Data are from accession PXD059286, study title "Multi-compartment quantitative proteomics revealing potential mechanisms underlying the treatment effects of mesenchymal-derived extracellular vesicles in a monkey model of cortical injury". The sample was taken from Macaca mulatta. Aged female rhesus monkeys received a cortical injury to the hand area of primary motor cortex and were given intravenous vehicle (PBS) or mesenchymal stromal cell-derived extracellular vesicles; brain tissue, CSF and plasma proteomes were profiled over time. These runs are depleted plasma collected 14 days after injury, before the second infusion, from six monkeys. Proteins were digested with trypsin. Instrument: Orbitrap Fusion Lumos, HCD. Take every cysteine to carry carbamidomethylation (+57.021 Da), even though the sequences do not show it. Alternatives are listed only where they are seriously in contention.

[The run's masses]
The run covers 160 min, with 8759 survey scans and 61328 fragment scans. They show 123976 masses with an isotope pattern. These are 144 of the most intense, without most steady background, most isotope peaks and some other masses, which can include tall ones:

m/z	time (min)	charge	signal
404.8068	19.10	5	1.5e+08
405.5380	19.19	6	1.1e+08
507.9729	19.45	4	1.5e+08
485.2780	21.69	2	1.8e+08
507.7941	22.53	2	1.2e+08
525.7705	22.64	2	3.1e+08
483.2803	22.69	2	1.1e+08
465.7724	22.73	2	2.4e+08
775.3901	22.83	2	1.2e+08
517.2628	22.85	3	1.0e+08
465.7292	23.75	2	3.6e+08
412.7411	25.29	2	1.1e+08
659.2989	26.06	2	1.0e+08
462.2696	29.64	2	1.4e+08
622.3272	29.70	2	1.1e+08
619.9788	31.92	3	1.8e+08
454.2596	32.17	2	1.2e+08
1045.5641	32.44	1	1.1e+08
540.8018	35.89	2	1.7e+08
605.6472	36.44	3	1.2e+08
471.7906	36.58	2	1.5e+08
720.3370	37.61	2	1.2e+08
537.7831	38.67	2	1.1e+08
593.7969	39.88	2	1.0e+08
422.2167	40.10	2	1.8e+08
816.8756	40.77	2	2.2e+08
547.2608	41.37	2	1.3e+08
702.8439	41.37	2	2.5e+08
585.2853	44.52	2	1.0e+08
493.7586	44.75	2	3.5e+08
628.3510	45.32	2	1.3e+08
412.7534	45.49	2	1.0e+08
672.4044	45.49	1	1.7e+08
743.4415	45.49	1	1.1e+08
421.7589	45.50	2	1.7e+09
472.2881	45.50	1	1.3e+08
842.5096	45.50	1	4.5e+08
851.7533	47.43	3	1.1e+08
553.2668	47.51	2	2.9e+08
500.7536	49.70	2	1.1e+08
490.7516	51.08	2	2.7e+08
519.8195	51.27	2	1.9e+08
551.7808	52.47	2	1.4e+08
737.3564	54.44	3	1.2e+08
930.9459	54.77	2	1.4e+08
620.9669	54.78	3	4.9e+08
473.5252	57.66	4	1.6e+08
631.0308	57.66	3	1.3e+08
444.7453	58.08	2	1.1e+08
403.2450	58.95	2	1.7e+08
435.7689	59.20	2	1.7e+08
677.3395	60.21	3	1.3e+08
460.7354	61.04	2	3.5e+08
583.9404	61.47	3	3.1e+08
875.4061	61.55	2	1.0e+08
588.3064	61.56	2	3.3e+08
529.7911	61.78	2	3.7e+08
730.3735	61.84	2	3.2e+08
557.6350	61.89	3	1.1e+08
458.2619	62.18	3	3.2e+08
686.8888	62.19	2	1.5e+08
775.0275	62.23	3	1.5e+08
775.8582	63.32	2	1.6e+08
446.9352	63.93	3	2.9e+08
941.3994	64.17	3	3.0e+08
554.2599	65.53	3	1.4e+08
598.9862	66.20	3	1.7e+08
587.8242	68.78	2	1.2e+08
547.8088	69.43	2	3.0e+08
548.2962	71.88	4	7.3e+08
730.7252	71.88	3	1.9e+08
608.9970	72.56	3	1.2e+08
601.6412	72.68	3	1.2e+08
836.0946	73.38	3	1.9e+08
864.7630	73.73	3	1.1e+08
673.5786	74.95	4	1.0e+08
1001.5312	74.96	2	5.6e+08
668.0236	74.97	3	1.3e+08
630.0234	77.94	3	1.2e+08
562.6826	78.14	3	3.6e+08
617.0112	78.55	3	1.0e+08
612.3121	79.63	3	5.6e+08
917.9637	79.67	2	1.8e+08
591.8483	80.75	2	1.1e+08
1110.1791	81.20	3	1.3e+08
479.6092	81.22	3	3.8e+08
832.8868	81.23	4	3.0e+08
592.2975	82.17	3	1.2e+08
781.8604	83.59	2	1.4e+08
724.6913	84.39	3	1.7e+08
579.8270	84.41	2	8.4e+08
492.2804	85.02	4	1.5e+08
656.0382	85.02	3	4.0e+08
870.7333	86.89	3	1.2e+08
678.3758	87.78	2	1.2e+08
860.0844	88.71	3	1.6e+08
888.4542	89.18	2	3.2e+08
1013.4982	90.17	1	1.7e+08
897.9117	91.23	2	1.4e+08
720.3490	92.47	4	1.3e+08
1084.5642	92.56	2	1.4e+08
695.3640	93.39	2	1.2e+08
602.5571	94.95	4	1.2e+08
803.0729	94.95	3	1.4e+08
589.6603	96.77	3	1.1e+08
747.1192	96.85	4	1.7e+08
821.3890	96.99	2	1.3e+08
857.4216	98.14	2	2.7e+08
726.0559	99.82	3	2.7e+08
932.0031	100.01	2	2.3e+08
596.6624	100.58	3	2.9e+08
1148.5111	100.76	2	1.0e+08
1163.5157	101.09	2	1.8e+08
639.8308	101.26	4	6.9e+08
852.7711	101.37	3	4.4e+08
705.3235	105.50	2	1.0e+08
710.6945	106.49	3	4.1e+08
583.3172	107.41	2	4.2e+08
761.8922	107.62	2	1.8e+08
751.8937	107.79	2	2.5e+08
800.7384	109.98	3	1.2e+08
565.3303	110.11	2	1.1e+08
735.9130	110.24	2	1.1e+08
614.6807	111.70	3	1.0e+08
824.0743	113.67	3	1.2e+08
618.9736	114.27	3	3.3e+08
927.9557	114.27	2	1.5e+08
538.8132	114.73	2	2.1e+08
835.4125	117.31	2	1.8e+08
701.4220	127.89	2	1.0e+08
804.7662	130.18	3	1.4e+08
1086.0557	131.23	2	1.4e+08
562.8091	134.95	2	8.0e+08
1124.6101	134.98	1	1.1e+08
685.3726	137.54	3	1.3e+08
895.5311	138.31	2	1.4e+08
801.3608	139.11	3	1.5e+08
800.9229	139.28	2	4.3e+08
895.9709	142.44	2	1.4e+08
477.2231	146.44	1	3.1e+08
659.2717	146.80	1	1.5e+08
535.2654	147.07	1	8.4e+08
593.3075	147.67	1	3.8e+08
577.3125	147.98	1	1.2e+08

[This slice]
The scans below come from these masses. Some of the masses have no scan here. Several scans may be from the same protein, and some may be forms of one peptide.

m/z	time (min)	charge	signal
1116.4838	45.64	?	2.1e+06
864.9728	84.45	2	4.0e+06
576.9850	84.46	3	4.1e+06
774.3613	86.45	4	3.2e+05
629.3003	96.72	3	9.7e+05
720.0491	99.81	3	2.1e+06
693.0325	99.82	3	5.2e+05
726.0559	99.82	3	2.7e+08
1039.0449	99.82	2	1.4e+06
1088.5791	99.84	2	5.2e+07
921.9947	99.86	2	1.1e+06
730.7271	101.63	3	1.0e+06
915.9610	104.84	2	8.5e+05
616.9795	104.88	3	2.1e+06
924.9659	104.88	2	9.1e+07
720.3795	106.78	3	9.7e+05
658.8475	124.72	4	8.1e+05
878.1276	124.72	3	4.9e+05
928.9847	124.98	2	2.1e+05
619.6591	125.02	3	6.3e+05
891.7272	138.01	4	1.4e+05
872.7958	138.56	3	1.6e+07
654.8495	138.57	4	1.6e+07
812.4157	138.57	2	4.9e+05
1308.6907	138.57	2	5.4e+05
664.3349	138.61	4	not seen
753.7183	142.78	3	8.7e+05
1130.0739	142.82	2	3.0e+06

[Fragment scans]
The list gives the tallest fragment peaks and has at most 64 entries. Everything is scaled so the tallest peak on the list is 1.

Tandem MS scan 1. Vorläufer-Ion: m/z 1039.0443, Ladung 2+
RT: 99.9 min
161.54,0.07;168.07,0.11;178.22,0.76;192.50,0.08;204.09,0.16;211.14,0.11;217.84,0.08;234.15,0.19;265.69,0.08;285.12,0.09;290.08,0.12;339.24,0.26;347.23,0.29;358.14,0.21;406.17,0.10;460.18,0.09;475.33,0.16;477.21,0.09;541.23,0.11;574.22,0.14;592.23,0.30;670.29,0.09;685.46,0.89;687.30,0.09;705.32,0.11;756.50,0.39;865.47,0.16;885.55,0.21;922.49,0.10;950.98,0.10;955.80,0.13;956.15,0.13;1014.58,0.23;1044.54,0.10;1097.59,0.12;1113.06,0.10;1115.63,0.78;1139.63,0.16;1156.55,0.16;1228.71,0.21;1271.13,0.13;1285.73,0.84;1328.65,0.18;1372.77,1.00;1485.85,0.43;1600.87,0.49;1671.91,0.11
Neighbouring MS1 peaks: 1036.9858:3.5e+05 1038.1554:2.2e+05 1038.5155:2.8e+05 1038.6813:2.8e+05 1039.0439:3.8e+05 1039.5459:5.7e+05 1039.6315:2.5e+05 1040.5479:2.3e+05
Explained peaks:
ion	m/z
y2+ +SK	234.15
y3+ +L	347.23
y4+ +K	475.33
y6+ +PL	685.46
y7+ +A	756.50
y8+ +E	885.55
y9+ +E	1014.58
y10+ +T	1115.63
y11+ +I	1228.71
y12+ +G	1285.73
y13+ +S	1372.77
y14+ +L	1485.85
y15+ +D	1600.87
y16+ +A	1671.91
b4+	406.17
b5+ +A	477.21
b6+ +D	592.23
b7+ +L	705.32
b18++	922.49
b5-NH3+	460.18
b6-H2O+	574.22
b7-H2O+	687.30
internal-PL	211.14
internal-PLK	339.24
internal-NGAD	358.14
Candidate: FSNGADLSGITEEAPLKLSK
How sure: confident, 99%
From: Alpha-1-antitrypsin (SERPINA1, F6U0C8)

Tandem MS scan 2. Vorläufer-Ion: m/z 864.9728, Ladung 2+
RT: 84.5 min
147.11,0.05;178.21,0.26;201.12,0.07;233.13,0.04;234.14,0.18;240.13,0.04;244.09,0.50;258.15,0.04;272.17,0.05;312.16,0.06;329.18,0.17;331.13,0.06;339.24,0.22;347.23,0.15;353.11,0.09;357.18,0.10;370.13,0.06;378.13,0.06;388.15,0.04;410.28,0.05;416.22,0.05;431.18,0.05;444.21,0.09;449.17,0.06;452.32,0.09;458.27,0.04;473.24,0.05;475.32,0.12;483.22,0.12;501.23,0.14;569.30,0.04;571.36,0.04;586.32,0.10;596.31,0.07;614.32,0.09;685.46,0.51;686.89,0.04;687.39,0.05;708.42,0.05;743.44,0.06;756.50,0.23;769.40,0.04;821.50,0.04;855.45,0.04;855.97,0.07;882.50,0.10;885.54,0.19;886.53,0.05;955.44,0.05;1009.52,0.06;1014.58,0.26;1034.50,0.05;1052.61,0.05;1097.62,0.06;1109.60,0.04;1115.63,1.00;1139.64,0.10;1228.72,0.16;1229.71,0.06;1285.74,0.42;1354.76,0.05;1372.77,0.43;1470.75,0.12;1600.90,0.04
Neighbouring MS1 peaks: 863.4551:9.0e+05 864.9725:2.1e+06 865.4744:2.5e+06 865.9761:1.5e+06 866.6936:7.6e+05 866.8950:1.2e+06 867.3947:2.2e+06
Relative to scan 1, the neutral mass is about 348.14 Da lighter. The peaks in common include that scan's y7+, y8+, y9+, y10+, y11+, y12+, y13+ and y15+. Shifted by that mass: that scan's b6+ to 244.09 (b3+ here), b7+ to 357.18 (b4+ here).
Explained peaks:
ion	m/z
y1+ +K	147.11
y2+ +S	234.14
y3+ +L	347.23
y4+ +K	475.32
y6+ +PL	685.46
y7+ +A	756.50
y8+ +E	885.54
y9+ +E	1014.58
y10+ +T	1115.63
y11+ +I	1228.72
y12+ +G	1285.74
y13+ +S	1372.77
y13++	686.89
y14++ +L	743.44
y15+ +D	1600.90
b3+ +GAD	244.09
b4+ +L	357.18
b5+ +S	444.21
b6+ +G	501.23
b7+ +I	614.32
y10-H2O+	1097.62
y13-H2O+	1354.76
b6-H2O+	483.22
b7-H2O+	596.31
b10-H2O+	955.44
a4+	329.18
a5+	416.22
a6+	473.24
a7+	586.32
p-H2O++	855.97
internal-LS	201.12
internal-LSG-H2O	240.13
internal-LSG	258.15
internal-PLK	339.24
internal-APLK	410.28
internal-PLKL	452.32
y13++ 13C	687.39
Candidate: GADLSGITEEAPLKLSK
How sure: confident, 99%
From: Alpha-1-antitrypsin (SERPINA1, F6U0C8)

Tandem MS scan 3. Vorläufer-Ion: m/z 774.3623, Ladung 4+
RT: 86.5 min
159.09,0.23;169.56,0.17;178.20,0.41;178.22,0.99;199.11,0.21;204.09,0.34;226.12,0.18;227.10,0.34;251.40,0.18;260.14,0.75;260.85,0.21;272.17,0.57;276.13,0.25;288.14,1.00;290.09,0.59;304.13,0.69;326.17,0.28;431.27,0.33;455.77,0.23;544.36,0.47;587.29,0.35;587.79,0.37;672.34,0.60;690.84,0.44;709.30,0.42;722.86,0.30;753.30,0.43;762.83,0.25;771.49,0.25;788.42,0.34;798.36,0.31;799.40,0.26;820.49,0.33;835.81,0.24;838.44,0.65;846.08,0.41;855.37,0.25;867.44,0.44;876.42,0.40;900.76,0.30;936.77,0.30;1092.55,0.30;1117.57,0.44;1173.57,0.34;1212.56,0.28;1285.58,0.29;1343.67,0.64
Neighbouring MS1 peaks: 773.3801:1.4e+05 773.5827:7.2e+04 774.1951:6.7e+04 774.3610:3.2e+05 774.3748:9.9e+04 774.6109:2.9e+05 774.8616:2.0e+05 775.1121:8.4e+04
Explained peaks: no assignments
Candidate: no reliable match

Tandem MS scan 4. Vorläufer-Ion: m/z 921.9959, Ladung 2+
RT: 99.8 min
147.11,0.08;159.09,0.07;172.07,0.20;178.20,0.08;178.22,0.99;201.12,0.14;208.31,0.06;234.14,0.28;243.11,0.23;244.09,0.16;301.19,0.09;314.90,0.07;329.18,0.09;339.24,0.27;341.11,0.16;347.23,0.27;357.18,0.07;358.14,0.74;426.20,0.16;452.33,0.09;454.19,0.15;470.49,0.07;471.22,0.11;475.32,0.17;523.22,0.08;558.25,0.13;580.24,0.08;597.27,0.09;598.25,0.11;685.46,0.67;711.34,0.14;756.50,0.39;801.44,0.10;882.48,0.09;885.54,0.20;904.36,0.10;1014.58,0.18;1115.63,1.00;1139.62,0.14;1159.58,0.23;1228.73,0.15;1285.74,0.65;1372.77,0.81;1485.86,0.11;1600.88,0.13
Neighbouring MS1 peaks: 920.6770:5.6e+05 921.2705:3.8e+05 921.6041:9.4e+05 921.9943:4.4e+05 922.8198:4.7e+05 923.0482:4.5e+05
Relative to scan 2, this peptide measures about 114.05 Da heavier. The peaks in common include that scan's y7+, y8+, y9+, y10+, y11+, y12+, y13+ and y15+. Shifted by that mass: that scan's b3+ to 358.14 (b4+ here), b4+ to 471.22 (b5+ here), b5+ to 558.25 (b6+ here).
Explained peaks:
ion	m/z
y1+ +K	147.11
y2+ +S	234.14
y3+ +L	347.23
y4+ +K	475.32
y6+ +PL	685.46
y7+ +A	756.50
y8+ +E	885.54
y9+ +E	1014.58
y10+ +T	1115.63
y11+ +I	1228.73
y12+ +G	1285.74
y13+ +S	1372.77
y14+ +L	1485.86
y15+ +D	1600.88
b2+ +NG	172.07
b3+ +A	243.11
b4+ +D	358.14
b5+ +L	471.22
b6+ +S	558.25
b4-NH3+	341.11
b5-NH3+	454.19
b7-NH3+	598.25
internal-LS	201.12
internal-GAD	244.09
internal-PLK	339.24
internal-PLKL	452.33
Candidate: NGADLSGITEEAPLKLSK
How sure: confident, 99%
From: Alpha-1-antitrypsin (SERPINA1, F6U0C8)

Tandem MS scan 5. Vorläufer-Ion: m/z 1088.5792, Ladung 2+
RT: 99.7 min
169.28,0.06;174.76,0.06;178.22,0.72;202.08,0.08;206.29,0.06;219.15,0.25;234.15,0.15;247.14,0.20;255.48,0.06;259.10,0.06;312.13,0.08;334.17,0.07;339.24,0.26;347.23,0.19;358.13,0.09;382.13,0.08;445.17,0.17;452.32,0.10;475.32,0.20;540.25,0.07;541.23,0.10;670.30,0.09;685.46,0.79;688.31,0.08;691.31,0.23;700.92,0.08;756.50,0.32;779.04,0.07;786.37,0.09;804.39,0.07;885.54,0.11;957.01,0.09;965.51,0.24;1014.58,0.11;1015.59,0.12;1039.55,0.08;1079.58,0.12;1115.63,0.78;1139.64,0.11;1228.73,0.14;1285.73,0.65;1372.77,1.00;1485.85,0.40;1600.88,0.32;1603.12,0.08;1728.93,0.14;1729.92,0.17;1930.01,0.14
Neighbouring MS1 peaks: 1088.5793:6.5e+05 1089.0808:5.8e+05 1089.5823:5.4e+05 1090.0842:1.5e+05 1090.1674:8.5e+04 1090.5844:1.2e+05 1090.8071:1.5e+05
Compared with scan 1, the neutral mass is about 99.07 Da heavier. The two peak together, so the shorter may have broken off the longer in the ion source. Shared peaks include scan 1's y8+, y9+, y10+, y11+, y12+, y13+, y14+ and y15+. Moved by the same mass: that scan's b6+ to 691.31 (b7+ here), b7+ to 804.39 (b8+ here).
Explained peaks:
ion	m/z
y2+ +SK	234.15
y3+ +L	347.23
y4+ +K	475.32
y6+ +PL	685.46
y7+ +A	756.50
y8+ +E	885.54
y9+ +E	1014.58
y10+ +T	1115.63
y11+ +I	1228.73
y12+ +G	1285.73
y13+ +S	1372.77
y14+ +L	1485.85
y15+ +D	1600.88
y17+ +GA	1728.93
y19+ +SN	1930.01
y19++	965.51
b2+ +VF	247.14
b3+ +S	334.17
b7+	691.31
b8+ +L	804.39
y19-NH3++	957.01
b8-H2O+	786.37
a2+	219.15
p-H2O++	1079.58
internal-SN	202.08
internal-SNG	259.10
internal-PLK	339.24
internal-PLKL	452.32
y9+ 13C	1015.59
Candidate: VFSNGADLSGITEEAPLKLSK
How sure: confident, 99%
From: Alpha-1-antitrypsin (SERPINA1, F6U0C8)

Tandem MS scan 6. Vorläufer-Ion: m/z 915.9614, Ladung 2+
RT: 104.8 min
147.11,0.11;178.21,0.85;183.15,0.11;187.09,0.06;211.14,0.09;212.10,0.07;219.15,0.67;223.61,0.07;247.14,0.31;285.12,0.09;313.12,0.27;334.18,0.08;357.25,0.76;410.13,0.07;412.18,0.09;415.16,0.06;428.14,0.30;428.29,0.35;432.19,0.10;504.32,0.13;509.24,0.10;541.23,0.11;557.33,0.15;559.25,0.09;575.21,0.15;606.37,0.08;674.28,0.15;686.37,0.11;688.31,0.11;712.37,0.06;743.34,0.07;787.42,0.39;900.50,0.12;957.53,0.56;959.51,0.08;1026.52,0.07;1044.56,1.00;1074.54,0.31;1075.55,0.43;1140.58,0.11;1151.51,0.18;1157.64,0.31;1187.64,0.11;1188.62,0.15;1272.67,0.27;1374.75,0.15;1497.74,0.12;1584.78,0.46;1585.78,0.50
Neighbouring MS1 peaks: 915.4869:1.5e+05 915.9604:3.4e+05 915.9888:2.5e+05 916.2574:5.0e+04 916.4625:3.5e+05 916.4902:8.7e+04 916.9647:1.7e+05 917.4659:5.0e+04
Relative to scan 5, this peptide measures about 345.24 Da lighter. Recurring here: that scan's b2+ and b3+. Moved by the same mass: that scan's y19+ to 1584.78 (y16+ here).
Explained peaks:
ion	m/z
y1+ +K	147.11
y3+ +PL	357.25
y4+ +A	428.29
y5+ +E	557.33
y6+ +E	686.37
y7+ +T	787.42
y8+ +I	900.50
y9+ +G	957.53
y10+ +S	1044.56
y11+ +L	1157.64
y12+ +D	1272.67
y15+ +N[Ammonia-loss]GA	1497.74
y16+ +S	1584.78
b2+ +VF	247.14
b3+ +S	334.18
b6+ +N[Ammonia-loss]GA	559.25
b7+ +D	674.28
a2+	219.15
internal-PL-CO	183.15
internal-PL	211.14
internal-SN[Ammonia-loss]GA	313.12
y16+ 13C	1585.78
Candidate: VFSN[Ammonia-loss]GADLSGITEEAPLK
How sure: leaning, 70%
From: Alpha-1-antitrypsin (SERPINA1, F6U0C8), if the peptide is right

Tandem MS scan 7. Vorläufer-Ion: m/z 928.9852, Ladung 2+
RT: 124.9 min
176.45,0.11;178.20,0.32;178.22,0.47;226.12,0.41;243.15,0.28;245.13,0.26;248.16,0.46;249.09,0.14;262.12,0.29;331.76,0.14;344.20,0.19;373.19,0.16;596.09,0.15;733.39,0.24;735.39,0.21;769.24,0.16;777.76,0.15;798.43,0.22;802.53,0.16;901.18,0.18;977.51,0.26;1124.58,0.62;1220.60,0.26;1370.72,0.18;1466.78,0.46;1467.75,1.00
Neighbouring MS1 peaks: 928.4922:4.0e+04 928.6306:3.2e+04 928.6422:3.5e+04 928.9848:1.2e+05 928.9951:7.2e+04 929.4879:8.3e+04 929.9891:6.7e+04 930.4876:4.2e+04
Explained peaks:
ion	m/z
y2+ +TK	248.16
y8+	977.51
y11+ +FVF	1370.72
y12+ +P	1467.75
y13++ +K	798.43
b2+ +FN	262.12
b6+	733.39
b9+ +FLM	1124.58
b3-NH3+	373.19
internal-NK	243.15
internal-PF	245.13
internal-PFV	344.20
internal-PFVFLM	735.39
Candidate: FNKPFVFLMIEQN[Deamidated]TK
How sure: fairly confident, 95%
From: Alpha-1-antitrypsin (SERPINA1, F6U0C8)

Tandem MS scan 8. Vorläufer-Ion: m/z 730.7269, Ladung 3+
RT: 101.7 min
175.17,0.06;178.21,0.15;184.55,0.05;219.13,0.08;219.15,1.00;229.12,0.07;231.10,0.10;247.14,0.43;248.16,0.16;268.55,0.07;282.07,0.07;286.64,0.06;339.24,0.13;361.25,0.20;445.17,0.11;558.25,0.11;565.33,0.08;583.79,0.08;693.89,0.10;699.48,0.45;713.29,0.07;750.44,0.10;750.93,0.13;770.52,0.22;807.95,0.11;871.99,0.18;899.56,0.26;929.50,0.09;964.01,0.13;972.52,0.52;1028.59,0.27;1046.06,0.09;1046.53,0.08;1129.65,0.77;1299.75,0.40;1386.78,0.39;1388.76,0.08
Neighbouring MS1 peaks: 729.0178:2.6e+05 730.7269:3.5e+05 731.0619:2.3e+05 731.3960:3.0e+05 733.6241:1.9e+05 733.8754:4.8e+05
Explained peaks: no assignments
Candidate: no confident match

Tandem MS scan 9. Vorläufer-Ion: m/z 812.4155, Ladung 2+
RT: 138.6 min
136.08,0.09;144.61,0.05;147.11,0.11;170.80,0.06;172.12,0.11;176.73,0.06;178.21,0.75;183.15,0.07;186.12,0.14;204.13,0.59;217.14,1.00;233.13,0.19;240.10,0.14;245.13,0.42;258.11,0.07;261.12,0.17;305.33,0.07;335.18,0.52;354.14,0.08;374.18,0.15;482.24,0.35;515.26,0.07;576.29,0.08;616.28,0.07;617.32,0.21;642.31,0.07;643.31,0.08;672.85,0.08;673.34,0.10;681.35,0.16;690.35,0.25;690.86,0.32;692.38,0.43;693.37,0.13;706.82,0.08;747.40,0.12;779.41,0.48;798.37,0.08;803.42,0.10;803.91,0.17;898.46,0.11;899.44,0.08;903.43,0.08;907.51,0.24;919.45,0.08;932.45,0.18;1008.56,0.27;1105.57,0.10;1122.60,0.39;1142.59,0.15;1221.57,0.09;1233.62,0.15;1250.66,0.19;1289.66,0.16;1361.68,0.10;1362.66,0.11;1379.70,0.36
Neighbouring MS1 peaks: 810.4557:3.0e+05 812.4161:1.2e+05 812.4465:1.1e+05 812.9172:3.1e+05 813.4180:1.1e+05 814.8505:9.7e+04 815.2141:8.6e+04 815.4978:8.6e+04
Explained peaks:
ion	m/z
y1+ +K	147.11
y2+ +G	204.13
y3+ +M	335.18
y4+ +F	482.24
y6+ +PL	692.38
y7+ +S	779.41
y8+ +K	907.51
y9+ +T	1008.56
y10+ +N	1122.60
y11+ +Q	1250.66
y12+ +E	1379.70
y12++	690.35
b2+ +MI	245.13
b3+ +E	374.18
b5+ +QN	616.28
b8+ +TKS	932.45
b9++ +P	515.26
b10+ +L	1142.59
b11+ +F	1289.66
y2-H2O+	186.12
y10-NH3+	1105.57
y11-NH3+	1233.62
y11-NH3++	617.32
y12-H2O+	1361.68
y12-NH3+	1362.66
y12-H2O++	681.35
a2+	217.14
p-H2O++	803.42
p-NH3++	803.91
internal-EQ-H2O	240.10
internal-EQ	258.11
y12++ 13C	690.86
Candidate: MIEQNTKSPLFMGK
How sure: confident, 99%
From: Alpha-1-antitrypsin (SERPINA1, F6U0C8)

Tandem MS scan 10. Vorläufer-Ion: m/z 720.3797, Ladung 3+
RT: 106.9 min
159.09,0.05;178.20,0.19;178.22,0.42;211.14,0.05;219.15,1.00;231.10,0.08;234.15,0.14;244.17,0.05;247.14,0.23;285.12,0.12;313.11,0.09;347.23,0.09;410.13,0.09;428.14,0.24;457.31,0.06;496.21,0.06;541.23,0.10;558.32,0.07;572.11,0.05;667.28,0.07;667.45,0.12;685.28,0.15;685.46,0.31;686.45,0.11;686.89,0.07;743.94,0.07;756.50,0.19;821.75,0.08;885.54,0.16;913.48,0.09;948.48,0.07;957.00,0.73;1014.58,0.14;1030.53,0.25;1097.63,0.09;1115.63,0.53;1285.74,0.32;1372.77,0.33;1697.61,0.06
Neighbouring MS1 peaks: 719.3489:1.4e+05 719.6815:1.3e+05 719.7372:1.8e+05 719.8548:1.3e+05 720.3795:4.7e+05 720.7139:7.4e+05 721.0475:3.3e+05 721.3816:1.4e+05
Relative to scan 5, the neutral mass is about 17.03 Da lighter. Recurring here: that scan's y3+, y6+, y7+, y8+, y9+, y10+, y12+ and y13+. Moved by the same mass, divided by the ion's charge: that scan's y19++ to 957.00.
Explained peaks:
ion	m/z
y2+ +SK	234.15
y3+ +L	347.23
y6+ +PLK	685.46
y7+ +A	756.50
y8+ +E	885.54
y9+ +E	1014.58
y10+ +T	1115.63
y10++	558.32
y12+ +GI	1285.74
y13+ +S	1372.77
y13++	686.89
y18++	913.48
y19++ +S	957.00
y20++ +F	1030.53
b2+ +VF	247.14
y4-H2O+	457.31
y6-H2O+	667.45
y10-H2O+	1097.63
y19-NH3++	948.48
a2+	219.15
internal-PL	211.14
internal-TE	231.10
internal-SN[Ammonia-loss]GA	313.11
Candidate: VFSN[Ammonia-loss]GADLSGITEEAPLKLSK
How sure: leaning, 70%
From: Alpha-1-antitrypsin (SERPINA1, F6U0C8), if the peptide is right

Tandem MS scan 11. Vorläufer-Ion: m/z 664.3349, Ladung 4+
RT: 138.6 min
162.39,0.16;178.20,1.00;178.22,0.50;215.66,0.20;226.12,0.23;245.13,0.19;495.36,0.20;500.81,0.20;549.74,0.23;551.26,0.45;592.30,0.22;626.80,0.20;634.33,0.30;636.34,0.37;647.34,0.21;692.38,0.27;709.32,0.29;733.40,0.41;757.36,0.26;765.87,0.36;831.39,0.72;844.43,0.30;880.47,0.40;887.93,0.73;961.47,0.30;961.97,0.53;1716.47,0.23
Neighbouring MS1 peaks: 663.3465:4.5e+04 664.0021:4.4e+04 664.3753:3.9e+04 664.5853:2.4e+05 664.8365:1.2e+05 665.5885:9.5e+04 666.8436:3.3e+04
Explained peaks:
ion	m/z
y6+	692.38
y12++	709.32
y13++ +I	765.87
y14++ +M	831.39
y15++ +L	887.93
y15+++	592.30
y16++ +F	961.47
b5+	634.33
b6+ +V	733.40
b7+ +F	880.47
y13-NH3++	757.36
internal-LM	245.13
y16++ 13C	961.97
Candidate: FNKPFVFLMIEQNTKSPLFMGK and a calcium ion in place of two protons (+37.947 Da), position not fixed by the fragments
How sure: tentative, 40%
From: Alpha-1-antitrypsin (SERPINA1, F6U0C8), if the peptide is right

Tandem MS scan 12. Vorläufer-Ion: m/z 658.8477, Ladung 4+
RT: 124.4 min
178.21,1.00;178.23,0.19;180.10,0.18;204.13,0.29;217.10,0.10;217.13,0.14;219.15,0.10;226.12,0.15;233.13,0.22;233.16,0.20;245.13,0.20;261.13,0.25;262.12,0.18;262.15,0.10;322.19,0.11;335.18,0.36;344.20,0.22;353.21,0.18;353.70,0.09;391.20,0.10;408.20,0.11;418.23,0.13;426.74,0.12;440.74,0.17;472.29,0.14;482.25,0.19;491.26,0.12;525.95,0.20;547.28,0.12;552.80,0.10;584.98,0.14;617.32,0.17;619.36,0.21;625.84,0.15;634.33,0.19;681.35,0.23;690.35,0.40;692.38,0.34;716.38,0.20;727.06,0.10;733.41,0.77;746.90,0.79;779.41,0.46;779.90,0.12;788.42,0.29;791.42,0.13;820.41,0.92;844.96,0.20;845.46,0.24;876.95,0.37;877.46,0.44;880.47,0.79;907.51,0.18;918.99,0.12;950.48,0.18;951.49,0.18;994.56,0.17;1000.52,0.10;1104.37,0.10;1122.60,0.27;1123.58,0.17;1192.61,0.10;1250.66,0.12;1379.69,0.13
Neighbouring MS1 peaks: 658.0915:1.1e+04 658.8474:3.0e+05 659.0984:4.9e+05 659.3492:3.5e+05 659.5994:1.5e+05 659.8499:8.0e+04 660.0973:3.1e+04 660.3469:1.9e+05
Relative to scan 9, the neutral mass is about 1008.55 Da heavier. The peaks in common include scan 9's y4+, y6+, y7+, y8+, y10+, y11+, y12+ and y12++.
Explained peaks:
ion	m/z
y2+ +GK	204.13
y3+ +M	335.18
y4+ +F	482.25
y6+ +PL	692.38
y7+ +S	779.41
y8+ +K	907.51
y10+ +NT	1122.60
y11+ +Q	1250.66
y11++	625.84
y12+ +E	1379.69
y12++	690.35
y13++ +I	746.90
y14++ +M[Oxidation]	820.41
y14+++	547.28
y15++ +L	876.95
y15+++	584.98
y16++ +F	950.48
b2+ +FN	262.12
b5+ +KPF	634.33
b6+ +V	733.41
b7+ +F	880.47
b7++	440.74
y10-H2O++	552.80
y12-H2O++	681.35
y14-CH4SO++	788.42
y15-CH4SO++	844.96
b5-NH3+	617.32
b6-NH3+	716.38
internal-PF-CO	217.13
internal-LM[Oxidation]-CO	233.13
internal-PF	245.13
internal-LM[Oxidation]	261.13
internal-PFV	344.20
internal-FLM[Oxidation]	408.20
internal-KPFV	472.29
internal-PFVF	491.26
y15-CH4SO++ 13C	845.46
y15++ 13C	877.46
Candidate: FNKPFVFLM[Oxidation]IEQNTKSPLFMGK
How sure: confident, 99%
From: Alpha-1-antitrypsin (SERPINA1, F6U0C8)

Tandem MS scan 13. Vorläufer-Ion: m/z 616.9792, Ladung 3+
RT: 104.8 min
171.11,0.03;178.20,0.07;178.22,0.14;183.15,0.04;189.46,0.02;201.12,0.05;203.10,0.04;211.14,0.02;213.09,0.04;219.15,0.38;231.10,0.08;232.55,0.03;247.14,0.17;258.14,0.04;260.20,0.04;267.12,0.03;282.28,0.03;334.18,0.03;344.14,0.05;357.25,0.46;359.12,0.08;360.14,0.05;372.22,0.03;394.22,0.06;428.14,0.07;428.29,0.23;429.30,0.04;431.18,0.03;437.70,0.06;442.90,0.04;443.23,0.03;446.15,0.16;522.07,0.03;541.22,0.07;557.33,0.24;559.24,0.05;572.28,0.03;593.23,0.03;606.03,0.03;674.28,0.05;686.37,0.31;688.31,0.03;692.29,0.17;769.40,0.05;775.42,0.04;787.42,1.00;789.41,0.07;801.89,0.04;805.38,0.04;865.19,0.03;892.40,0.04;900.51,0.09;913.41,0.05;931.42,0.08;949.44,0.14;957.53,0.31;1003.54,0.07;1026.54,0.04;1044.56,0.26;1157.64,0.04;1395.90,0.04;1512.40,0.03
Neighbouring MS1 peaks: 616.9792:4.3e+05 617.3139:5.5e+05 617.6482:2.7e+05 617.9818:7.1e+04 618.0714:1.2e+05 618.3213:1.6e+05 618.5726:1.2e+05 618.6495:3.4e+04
Relative to scan 5, this peptide measures about 327.23 Da lighter. Shared peaks include that scan's b2+ and b3+. Shifted by that mass, divided by the ion's charge: that scan's y19++ to 801.89 (y16++ here).
Explained peaks:
ion	m/z
y2+ +LK	260.20
y3+ +P	357.25
y4+ +A	428.29
y5+ +E	557.33
y6+ +E	686.37
y7+ +T	787.42
y7++	394.22
y8+ +I	900.51
y9+ +G	957.53
y10+ +S	1044.56
y11+ +L	1157.64
y16++	801.89
b2+ +VF	247.14
b3+ +S	334.18
b7+	692.29
b8+ +L	805.38
b9+ +S	892.40
b10+ +G	949.44
y10-H2O+	1026.54
b7-H2O+	674.28
b10-H2O+	931.42
a2+	219.15
internal-GI	171.11
internal-PL-CO	183.15
internal-LS	201.12
internal-TE-CO	203.10
internal-PL	211.14
internal-TE-H2O	213.09
internal-TE	231.10
internal-LSG	258.14
internal-N[Deamidated]GAD	359.12
internal-TEE	360.14
Candidate: VFSN[Deamidated]GADLSGITEEAPLK
How sure: fairly confident, 95%
From: Alpha-1-antitrypsin (SERPINA1, F6U0C8)

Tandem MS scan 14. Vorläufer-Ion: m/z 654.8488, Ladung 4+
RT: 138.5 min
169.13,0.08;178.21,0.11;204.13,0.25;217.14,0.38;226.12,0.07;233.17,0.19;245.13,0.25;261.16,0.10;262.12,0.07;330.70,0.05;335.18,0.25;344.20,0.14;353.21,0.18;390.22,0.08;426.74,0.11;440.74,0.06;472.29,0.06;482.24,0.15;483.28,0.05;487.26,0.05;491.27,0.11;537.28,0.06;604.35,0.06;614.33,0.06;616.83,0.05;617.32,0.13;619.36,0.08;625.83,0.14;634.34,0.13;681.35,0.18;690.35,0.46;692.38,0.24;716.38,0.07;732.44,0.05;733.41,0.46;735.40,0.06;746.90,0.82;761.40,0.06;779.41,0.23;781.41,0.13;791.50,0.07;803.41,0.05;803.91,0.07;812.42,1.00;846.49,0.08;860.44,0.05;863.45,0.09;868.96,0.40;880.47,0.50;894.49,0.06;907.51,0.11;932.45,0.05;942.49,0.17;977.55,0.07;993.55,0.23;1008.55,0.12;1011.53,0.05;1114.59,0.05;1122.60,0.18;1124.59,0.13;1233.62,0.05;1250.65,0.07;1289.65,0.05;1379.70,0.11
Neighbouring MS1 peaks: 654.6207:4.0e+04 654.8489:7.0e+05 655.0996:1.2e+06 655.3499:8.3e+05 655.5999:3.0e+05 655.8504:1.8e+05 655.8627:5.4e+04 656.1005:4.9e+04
Against scan 12, this peptide measures about 16.00 Da lighter. The peaks in common include that scan's y7+, y8+, y10+, y11+, y11++, y12+, y12++ and y13++. Moved by the same mass, divided by the ion's charge: that scan's y14++ to 812.42, y15++ to 868.96, y16++ to 942.49.
Explained peaks:
ion	m/z
y2+ +GK	204.13
y3+ +M	335.18
y4+ +F	482.24
y6+ +PL	692.38
y7+ +S	779.41
y8+ +K	907.51
y9+ +T	1008.55
y10+ +N	1122.60
y11+ +Q	1250.65
y11++	625.83
y12+ +E	1379.70
y12++	690.35
y13++ +I	746.90
y14++ +M	812.42
y15++ +L	868.96
y16++ +F	942.49
b2+ +FN	262.12
b3+ +K	390.22
b4+ +P	487.26
b5+ +F	634.34
b6+ +V	733.41
b7+ +F	880.47
b7++	440.74
b8+ +L	993.55
b9+ +M	1124.59
b17++	1011.53
b19+++ +LF	761.40
y11-NH3+	1233.62
y11-H2O++	616.83
y12-H2O++	681.35
y14-H2O++	803.41
y14-NH3++	803.91
y15-NH3++	860.44
b6-NH3+	716.38
b7-NH3+	863.45
internal-LM-CO	217.14
internal-FL-CO	233.17
internal-LM	245.13
internal-FL	261.16
internal-PFV	344.20
internal-KPFV	472.29
internal-PFVF	491.27
internal-PFVFL	604.35
Candidate: FNKPFVFLMIEQNTKSPLFMGK
How sure: confident, 99%
From: Alpha-1-antitrypsin (SERPINA1, F6U0C8)

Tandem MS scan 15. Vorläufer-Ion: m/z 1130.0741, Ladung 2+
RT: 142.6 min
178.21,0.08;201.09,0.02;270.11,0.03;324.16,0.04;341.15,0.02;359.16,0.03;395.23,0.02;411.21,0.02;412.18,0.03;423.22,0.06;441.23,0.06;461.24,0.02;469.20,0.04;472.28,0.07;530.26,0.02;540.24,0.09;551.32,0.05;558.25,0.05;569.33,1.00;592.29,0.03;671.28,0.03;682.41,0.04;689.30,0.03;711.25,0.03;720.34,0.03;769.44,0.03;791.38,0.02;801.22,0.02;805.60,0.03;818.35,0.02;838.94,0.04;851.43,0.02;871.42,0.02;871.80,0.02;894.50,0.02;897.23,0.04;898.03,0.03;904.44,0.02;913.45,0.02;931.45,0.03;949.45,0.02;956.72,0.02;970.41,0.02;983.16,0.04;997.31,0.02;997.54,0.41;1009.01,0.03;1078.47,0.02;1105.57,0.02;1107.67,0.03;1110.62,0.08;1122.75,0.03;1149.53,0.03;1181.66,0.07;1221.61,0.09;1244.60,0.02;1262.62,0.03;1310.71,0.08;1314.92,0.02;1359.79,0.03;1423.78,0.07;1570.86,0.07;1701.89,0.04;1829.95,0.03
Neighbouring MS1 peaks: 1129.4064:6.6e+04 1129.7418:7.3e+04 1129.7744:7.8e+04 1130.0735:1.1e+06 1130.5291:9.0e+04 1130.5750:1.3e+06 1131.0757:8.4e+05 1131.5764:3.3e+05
Explained peaks:
ion	m/z
y4+	472.28
y5+ +P	569.33
y6+ +I	682.41
y7+ +S	769.44
y9+ +PM	997.54
y10+ +I	1110.62
y11+ +A	1181.66
y12+ +E	1310.71
y13+ +L	1423.78
y14+ +F	1570.86
y15+ +M	1701.89
y17+ +GA	1829.95
b4+	359.16
b7+ +AGA	558.25
b8+ +M	689.30
b10+ +FL	949.45
b11+ +E	1078.47
b12+ +A	1149.53
b13+ +I	1262.62
y5-H2O+	551.32
b3-H2O+	270.11
b4-H2O+	341.15
b5-H2O+	412.18
b6-H2O+	469.20
b7-H2O+	540.24
b8-H2O+	671.28
b9-H2O+	818.35
b10-H2O+	931.45
b13-H2O+	1244.60
a7+	530.26
internal-EA	201.09
internal-PPE	324.16
internal-SIPP	395.23
internal-PPEV	423.22
internal-FLEA	461.24
Candidate: GTEAAGAMFLEAIPMSIPPEVK
How sure: confident, 99%
From: Alpha-1-antitrypsin (SERPINA1, F6U0C8)

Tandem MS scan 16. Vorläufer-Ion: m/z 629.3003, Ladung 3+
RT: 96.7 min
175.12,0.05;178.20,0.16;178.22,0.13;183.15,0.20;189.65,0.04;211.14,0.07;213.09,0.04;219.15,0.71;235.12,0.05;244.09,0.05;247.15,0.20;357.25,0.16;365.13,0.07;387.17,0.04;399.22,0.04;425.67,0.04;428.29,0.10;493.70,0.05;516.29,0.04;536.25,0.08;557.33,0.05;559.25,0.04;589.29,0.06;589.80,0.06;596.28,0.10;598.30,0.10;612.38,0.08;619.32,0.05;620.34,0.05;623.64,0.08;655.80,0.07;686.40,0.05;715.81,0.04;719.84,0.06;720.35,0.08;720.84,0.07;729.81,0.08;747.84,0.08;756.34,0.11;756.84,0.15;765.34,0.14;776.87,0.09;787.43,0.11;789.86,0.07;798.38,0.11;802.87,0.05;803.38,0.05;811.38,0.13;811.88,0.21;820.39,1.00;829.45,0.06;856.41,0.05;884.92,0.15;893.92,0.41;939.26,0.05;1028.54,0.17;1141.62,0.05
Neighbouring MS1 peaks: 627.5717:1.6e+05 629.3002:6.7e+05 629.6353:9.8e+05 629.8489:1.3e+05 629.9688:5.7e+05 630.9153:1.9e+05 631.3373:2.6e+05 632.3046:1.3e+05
Relative to scan 13, this peptide measures about 36.96 Da heavier. Shared peaks include that scan's b2+, y3+, y4+, y5+ and y7+.
Explained peaks:
ion	m/z
y3+ +PLK	357.25
y4+ +A	428.29
y5+ +E	557.33
y7+ +TE	787.43
y14++	719.84
y15++ +N	776.87
y16++ +S	820.39
y17++ +F	893.92
y17+++	596.28
b2+ +VF	247.15
y16-H2O++	811.38
y16-NH3++	811.88
y17-H2O++	884.92
a2+	219.15
p-NH3+++	623.64
internal-PL-CO	183.15
internal-PL	211.14
y14++ 13C	720.35
Candidate: VFSNGADLSGITEEAPLK with a calcium ion in place of two protons (+37.947 Da); the site is not settled
How sure: fairly confident, 90%
From: Alpha-1-antitrypsin (SERPINA1, F6U0C8)

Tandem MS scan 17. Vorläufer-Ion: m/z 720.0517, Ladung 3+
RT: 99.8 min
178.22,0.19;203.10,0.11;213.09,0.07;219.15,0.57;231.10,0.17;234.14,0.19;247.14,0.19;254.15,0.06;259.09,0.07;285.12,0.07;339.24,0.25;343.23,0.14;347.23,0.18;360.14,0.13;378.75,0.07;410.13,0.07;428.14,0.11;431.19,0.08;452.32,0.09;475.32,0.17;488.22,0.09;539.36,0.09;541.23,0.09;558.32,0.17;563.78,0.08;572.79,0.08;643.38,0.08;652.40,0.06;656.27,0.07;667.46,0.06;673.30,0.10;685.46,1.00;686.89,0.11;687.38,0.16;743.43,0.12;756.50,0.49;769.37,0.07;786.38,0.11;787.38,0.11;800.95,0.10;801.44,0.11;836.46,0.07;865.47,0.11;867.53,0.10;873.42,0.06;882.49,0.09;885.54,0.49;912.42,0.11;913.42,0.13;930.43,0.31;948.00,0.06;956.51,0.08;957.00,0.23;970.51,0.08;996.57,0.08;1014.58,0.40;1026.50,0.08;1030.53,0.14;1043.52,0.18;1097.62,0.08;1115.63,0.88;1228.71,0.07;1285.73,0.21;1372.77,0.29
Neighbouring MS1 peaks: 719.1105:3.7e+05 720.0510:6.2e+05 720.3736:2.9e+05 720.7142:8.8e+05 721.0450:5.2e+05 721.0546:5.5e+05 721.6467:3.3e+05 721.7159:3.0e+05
Compared with scan 5, this peptide measures about 18.01 Da lighter. Shared peaks include scan 5's y6+, y7+, y8+, y9+, y10+, y11+, y12+ and y13+. Shifted by that mass, divided by the ion's charge: that scan's b7+ to 673.30, b8+ to 786.38, y19++ to 956.51.
Explained peaks:
ion	m/z
y2+ +SK	234.14
y3+ +L	347.23
y4+ +K	475.32
y6+ +PL	685.46
y6++	343.23
y7+ +A	756.50
y7++	378.75
y8+ +E	885.54
y9+ +E	1014.58
y10+ +T	1115.63
y10++	558.32
y11+ +I	1228.71
y12+ +G	1285.73
y12++	643.38
y13+ +S	1372.77
y13++	686.89
y14++ +L	743.43
y15++ +D	800.95
y16++ +A	836.46
y19++ +S[Dehydrated]NG	956.51
b2+ +VF	247.14
b7+	673.30
b8+ +L	786.38
b9+ +S	873.42
b10+ +G	930.43
b11+ +I	1043.52
y6-H2O+	667.46
y8-H2O+	867.53
y9-H2O+	996.57
y10-H2O+	1097.62
b7-NH3+	656.27
b10-H2O+	912.42
b11-NH3+	1026.50
a2+	219.15
internal-TE-CO	203.10
internal-TE-H2O	213.09
internal-TE	231.10
internal-EE	259.09
internal-PLK	339.24
internal-TEE	360.14
internal-PLKL	452.32
internal-PLKLS	539.36
b8+ 13C	787.38
Candidate: VFS[Dehydrated]NGADLSGITEEAPLKLSK
How sure: leaning, 80%
From: Alpha-1-antitrypsin (SERPINA1, F6U0C8), if the peptide is right

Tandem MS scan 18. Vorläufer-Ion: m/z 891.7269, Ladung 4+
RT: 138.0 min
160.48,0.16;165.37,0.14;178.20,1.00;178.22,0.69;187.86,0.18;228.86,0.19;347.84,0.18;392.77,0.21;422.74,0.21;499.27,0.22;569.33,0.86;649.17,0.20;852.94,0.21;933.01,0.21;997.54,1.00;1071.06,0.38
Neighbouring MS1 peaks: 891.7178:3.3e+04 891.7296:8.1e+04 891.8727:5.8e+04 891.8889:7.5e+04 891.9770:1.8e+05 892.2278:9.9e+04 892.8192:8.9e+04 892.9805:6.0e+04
Explained peaks:
ion	m/z
y5+	569.33
y9+	997.54
y9++	499.27
b21++	1071.06
Candidate: AVHKAVLTIDEKGTEAAGAMFLEAIPMSIPPEVK
How sure: tentative, 60%
From: Alpha-1-antitrypsin (SERPINA1, F6U0C8), if the peptide is right

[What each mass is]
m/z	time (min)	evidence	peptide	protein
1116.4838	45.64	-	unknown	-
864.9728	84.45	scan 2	GADLSGITEEAPLKLSK	SERPINA1
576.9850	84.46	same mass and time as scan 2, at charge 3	GADLSGITEEAPLKLSK	SERPINA1
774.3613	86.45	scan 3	unknown	-
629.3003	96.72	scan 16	VFSNGADLSGITEEAPLK with a calcium ion in place of two protons (+37.947 Da) (unlocalised)	SERPINA1
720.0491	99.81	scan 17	VFS[Dehydrated]NGADLSGITEEAPLKLSK (uncertain)	SERPINA1, if the peptide is right
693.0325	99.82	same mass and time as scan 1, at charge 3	FSNGADLSGITEEAPLKLSK	SERPINA1
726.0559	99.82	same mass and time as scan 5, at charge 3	VFSNGADLSGITEEAPLKLSK	SERPINA1
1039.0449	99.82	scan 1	FSNGADLSGITEEAPLKLSK	SERPINA1
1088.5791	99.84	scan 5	VFSNGADLSGITEEAPLKLSK	SERPINA1
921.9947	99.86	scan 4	NGADLSGITEEAPLKLSK	SERPINA1
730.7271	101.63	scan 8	unknown	-
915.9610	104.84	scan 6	VFSN[Ammonia-loss]GADLSGITEEAPLK (uncertain)	SERPINA1, if the peptide is right
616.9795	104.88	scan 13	VFSN[Deamidated]GADLSGITEEAPLK	SERPINA1
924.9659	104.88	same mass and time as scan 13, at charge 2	VFSN[Deamidated]GADLSGITEEAPLK	SERPINA1
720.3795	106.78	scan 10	VFSN[Ammonia-loss]GADLSGITEEAPLKLSK (uncertain)	SERPINA1, if the peptide is right
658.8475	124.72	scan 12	FNKPFVFLM[Oxidation]IEQNTKSPLFMGK	SERPINA1
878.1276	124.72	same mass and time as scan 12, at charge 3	FNKPFVFLM[Oxidation]IEQNTKSPLFMGK	SERPINA1
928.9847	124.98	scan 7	FNKPFVFLMIEQN[Deamidated]TK	SERPINA1
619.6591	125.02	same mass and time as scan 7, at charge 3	FNKPFVFLMIEQN[Deamidated]TK	SERPINA1
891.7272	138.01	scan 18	AVHKAVLTIDEKGTEAAGAMFLEAIPMSIPPEVK (uncertain)	SERPINA1, if the peptide is right
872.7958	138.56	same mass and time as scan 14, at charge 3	FNKPFVFLMIEQNTKSPLFMGK	SERPINA1
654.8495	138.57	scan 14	FNKPFVFLMIEQNTKSPLFMGK	SERPINA1
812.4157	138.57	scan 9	MIEQNTKSPLFMGK	SERPINA1
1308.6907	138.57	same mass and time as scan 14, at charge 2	FNKPFVFLMIEQNTKSPLFMGK	SERPINA1
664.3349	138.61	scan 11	FNKPFVFLMIEQNTKSPLFMGK with a calcium ion in place of two protons (+37.947 Da); the site is not settled (only a guess)	SERPINA1, if the peptide is right
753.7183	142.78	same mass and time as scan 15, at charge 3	GTEAAGAMFLEAIPMSIPPEVK	SERPINA1
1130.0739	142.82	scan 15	GTEAAGAMFLEAIPMSIPPEVK	SERPINA1

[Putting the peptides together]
- Scans 1, 2, 4, 5, 7, 9, 12, 13, 14, 15 and 16: 9 peptides of Alpha-1-antitrypsin (SERPINA1, F6U0C8). These scans cover residues 375-395 and 408-451 of its 458 residues. Scans 6, 10, 11, 17 and 18 may belong here too.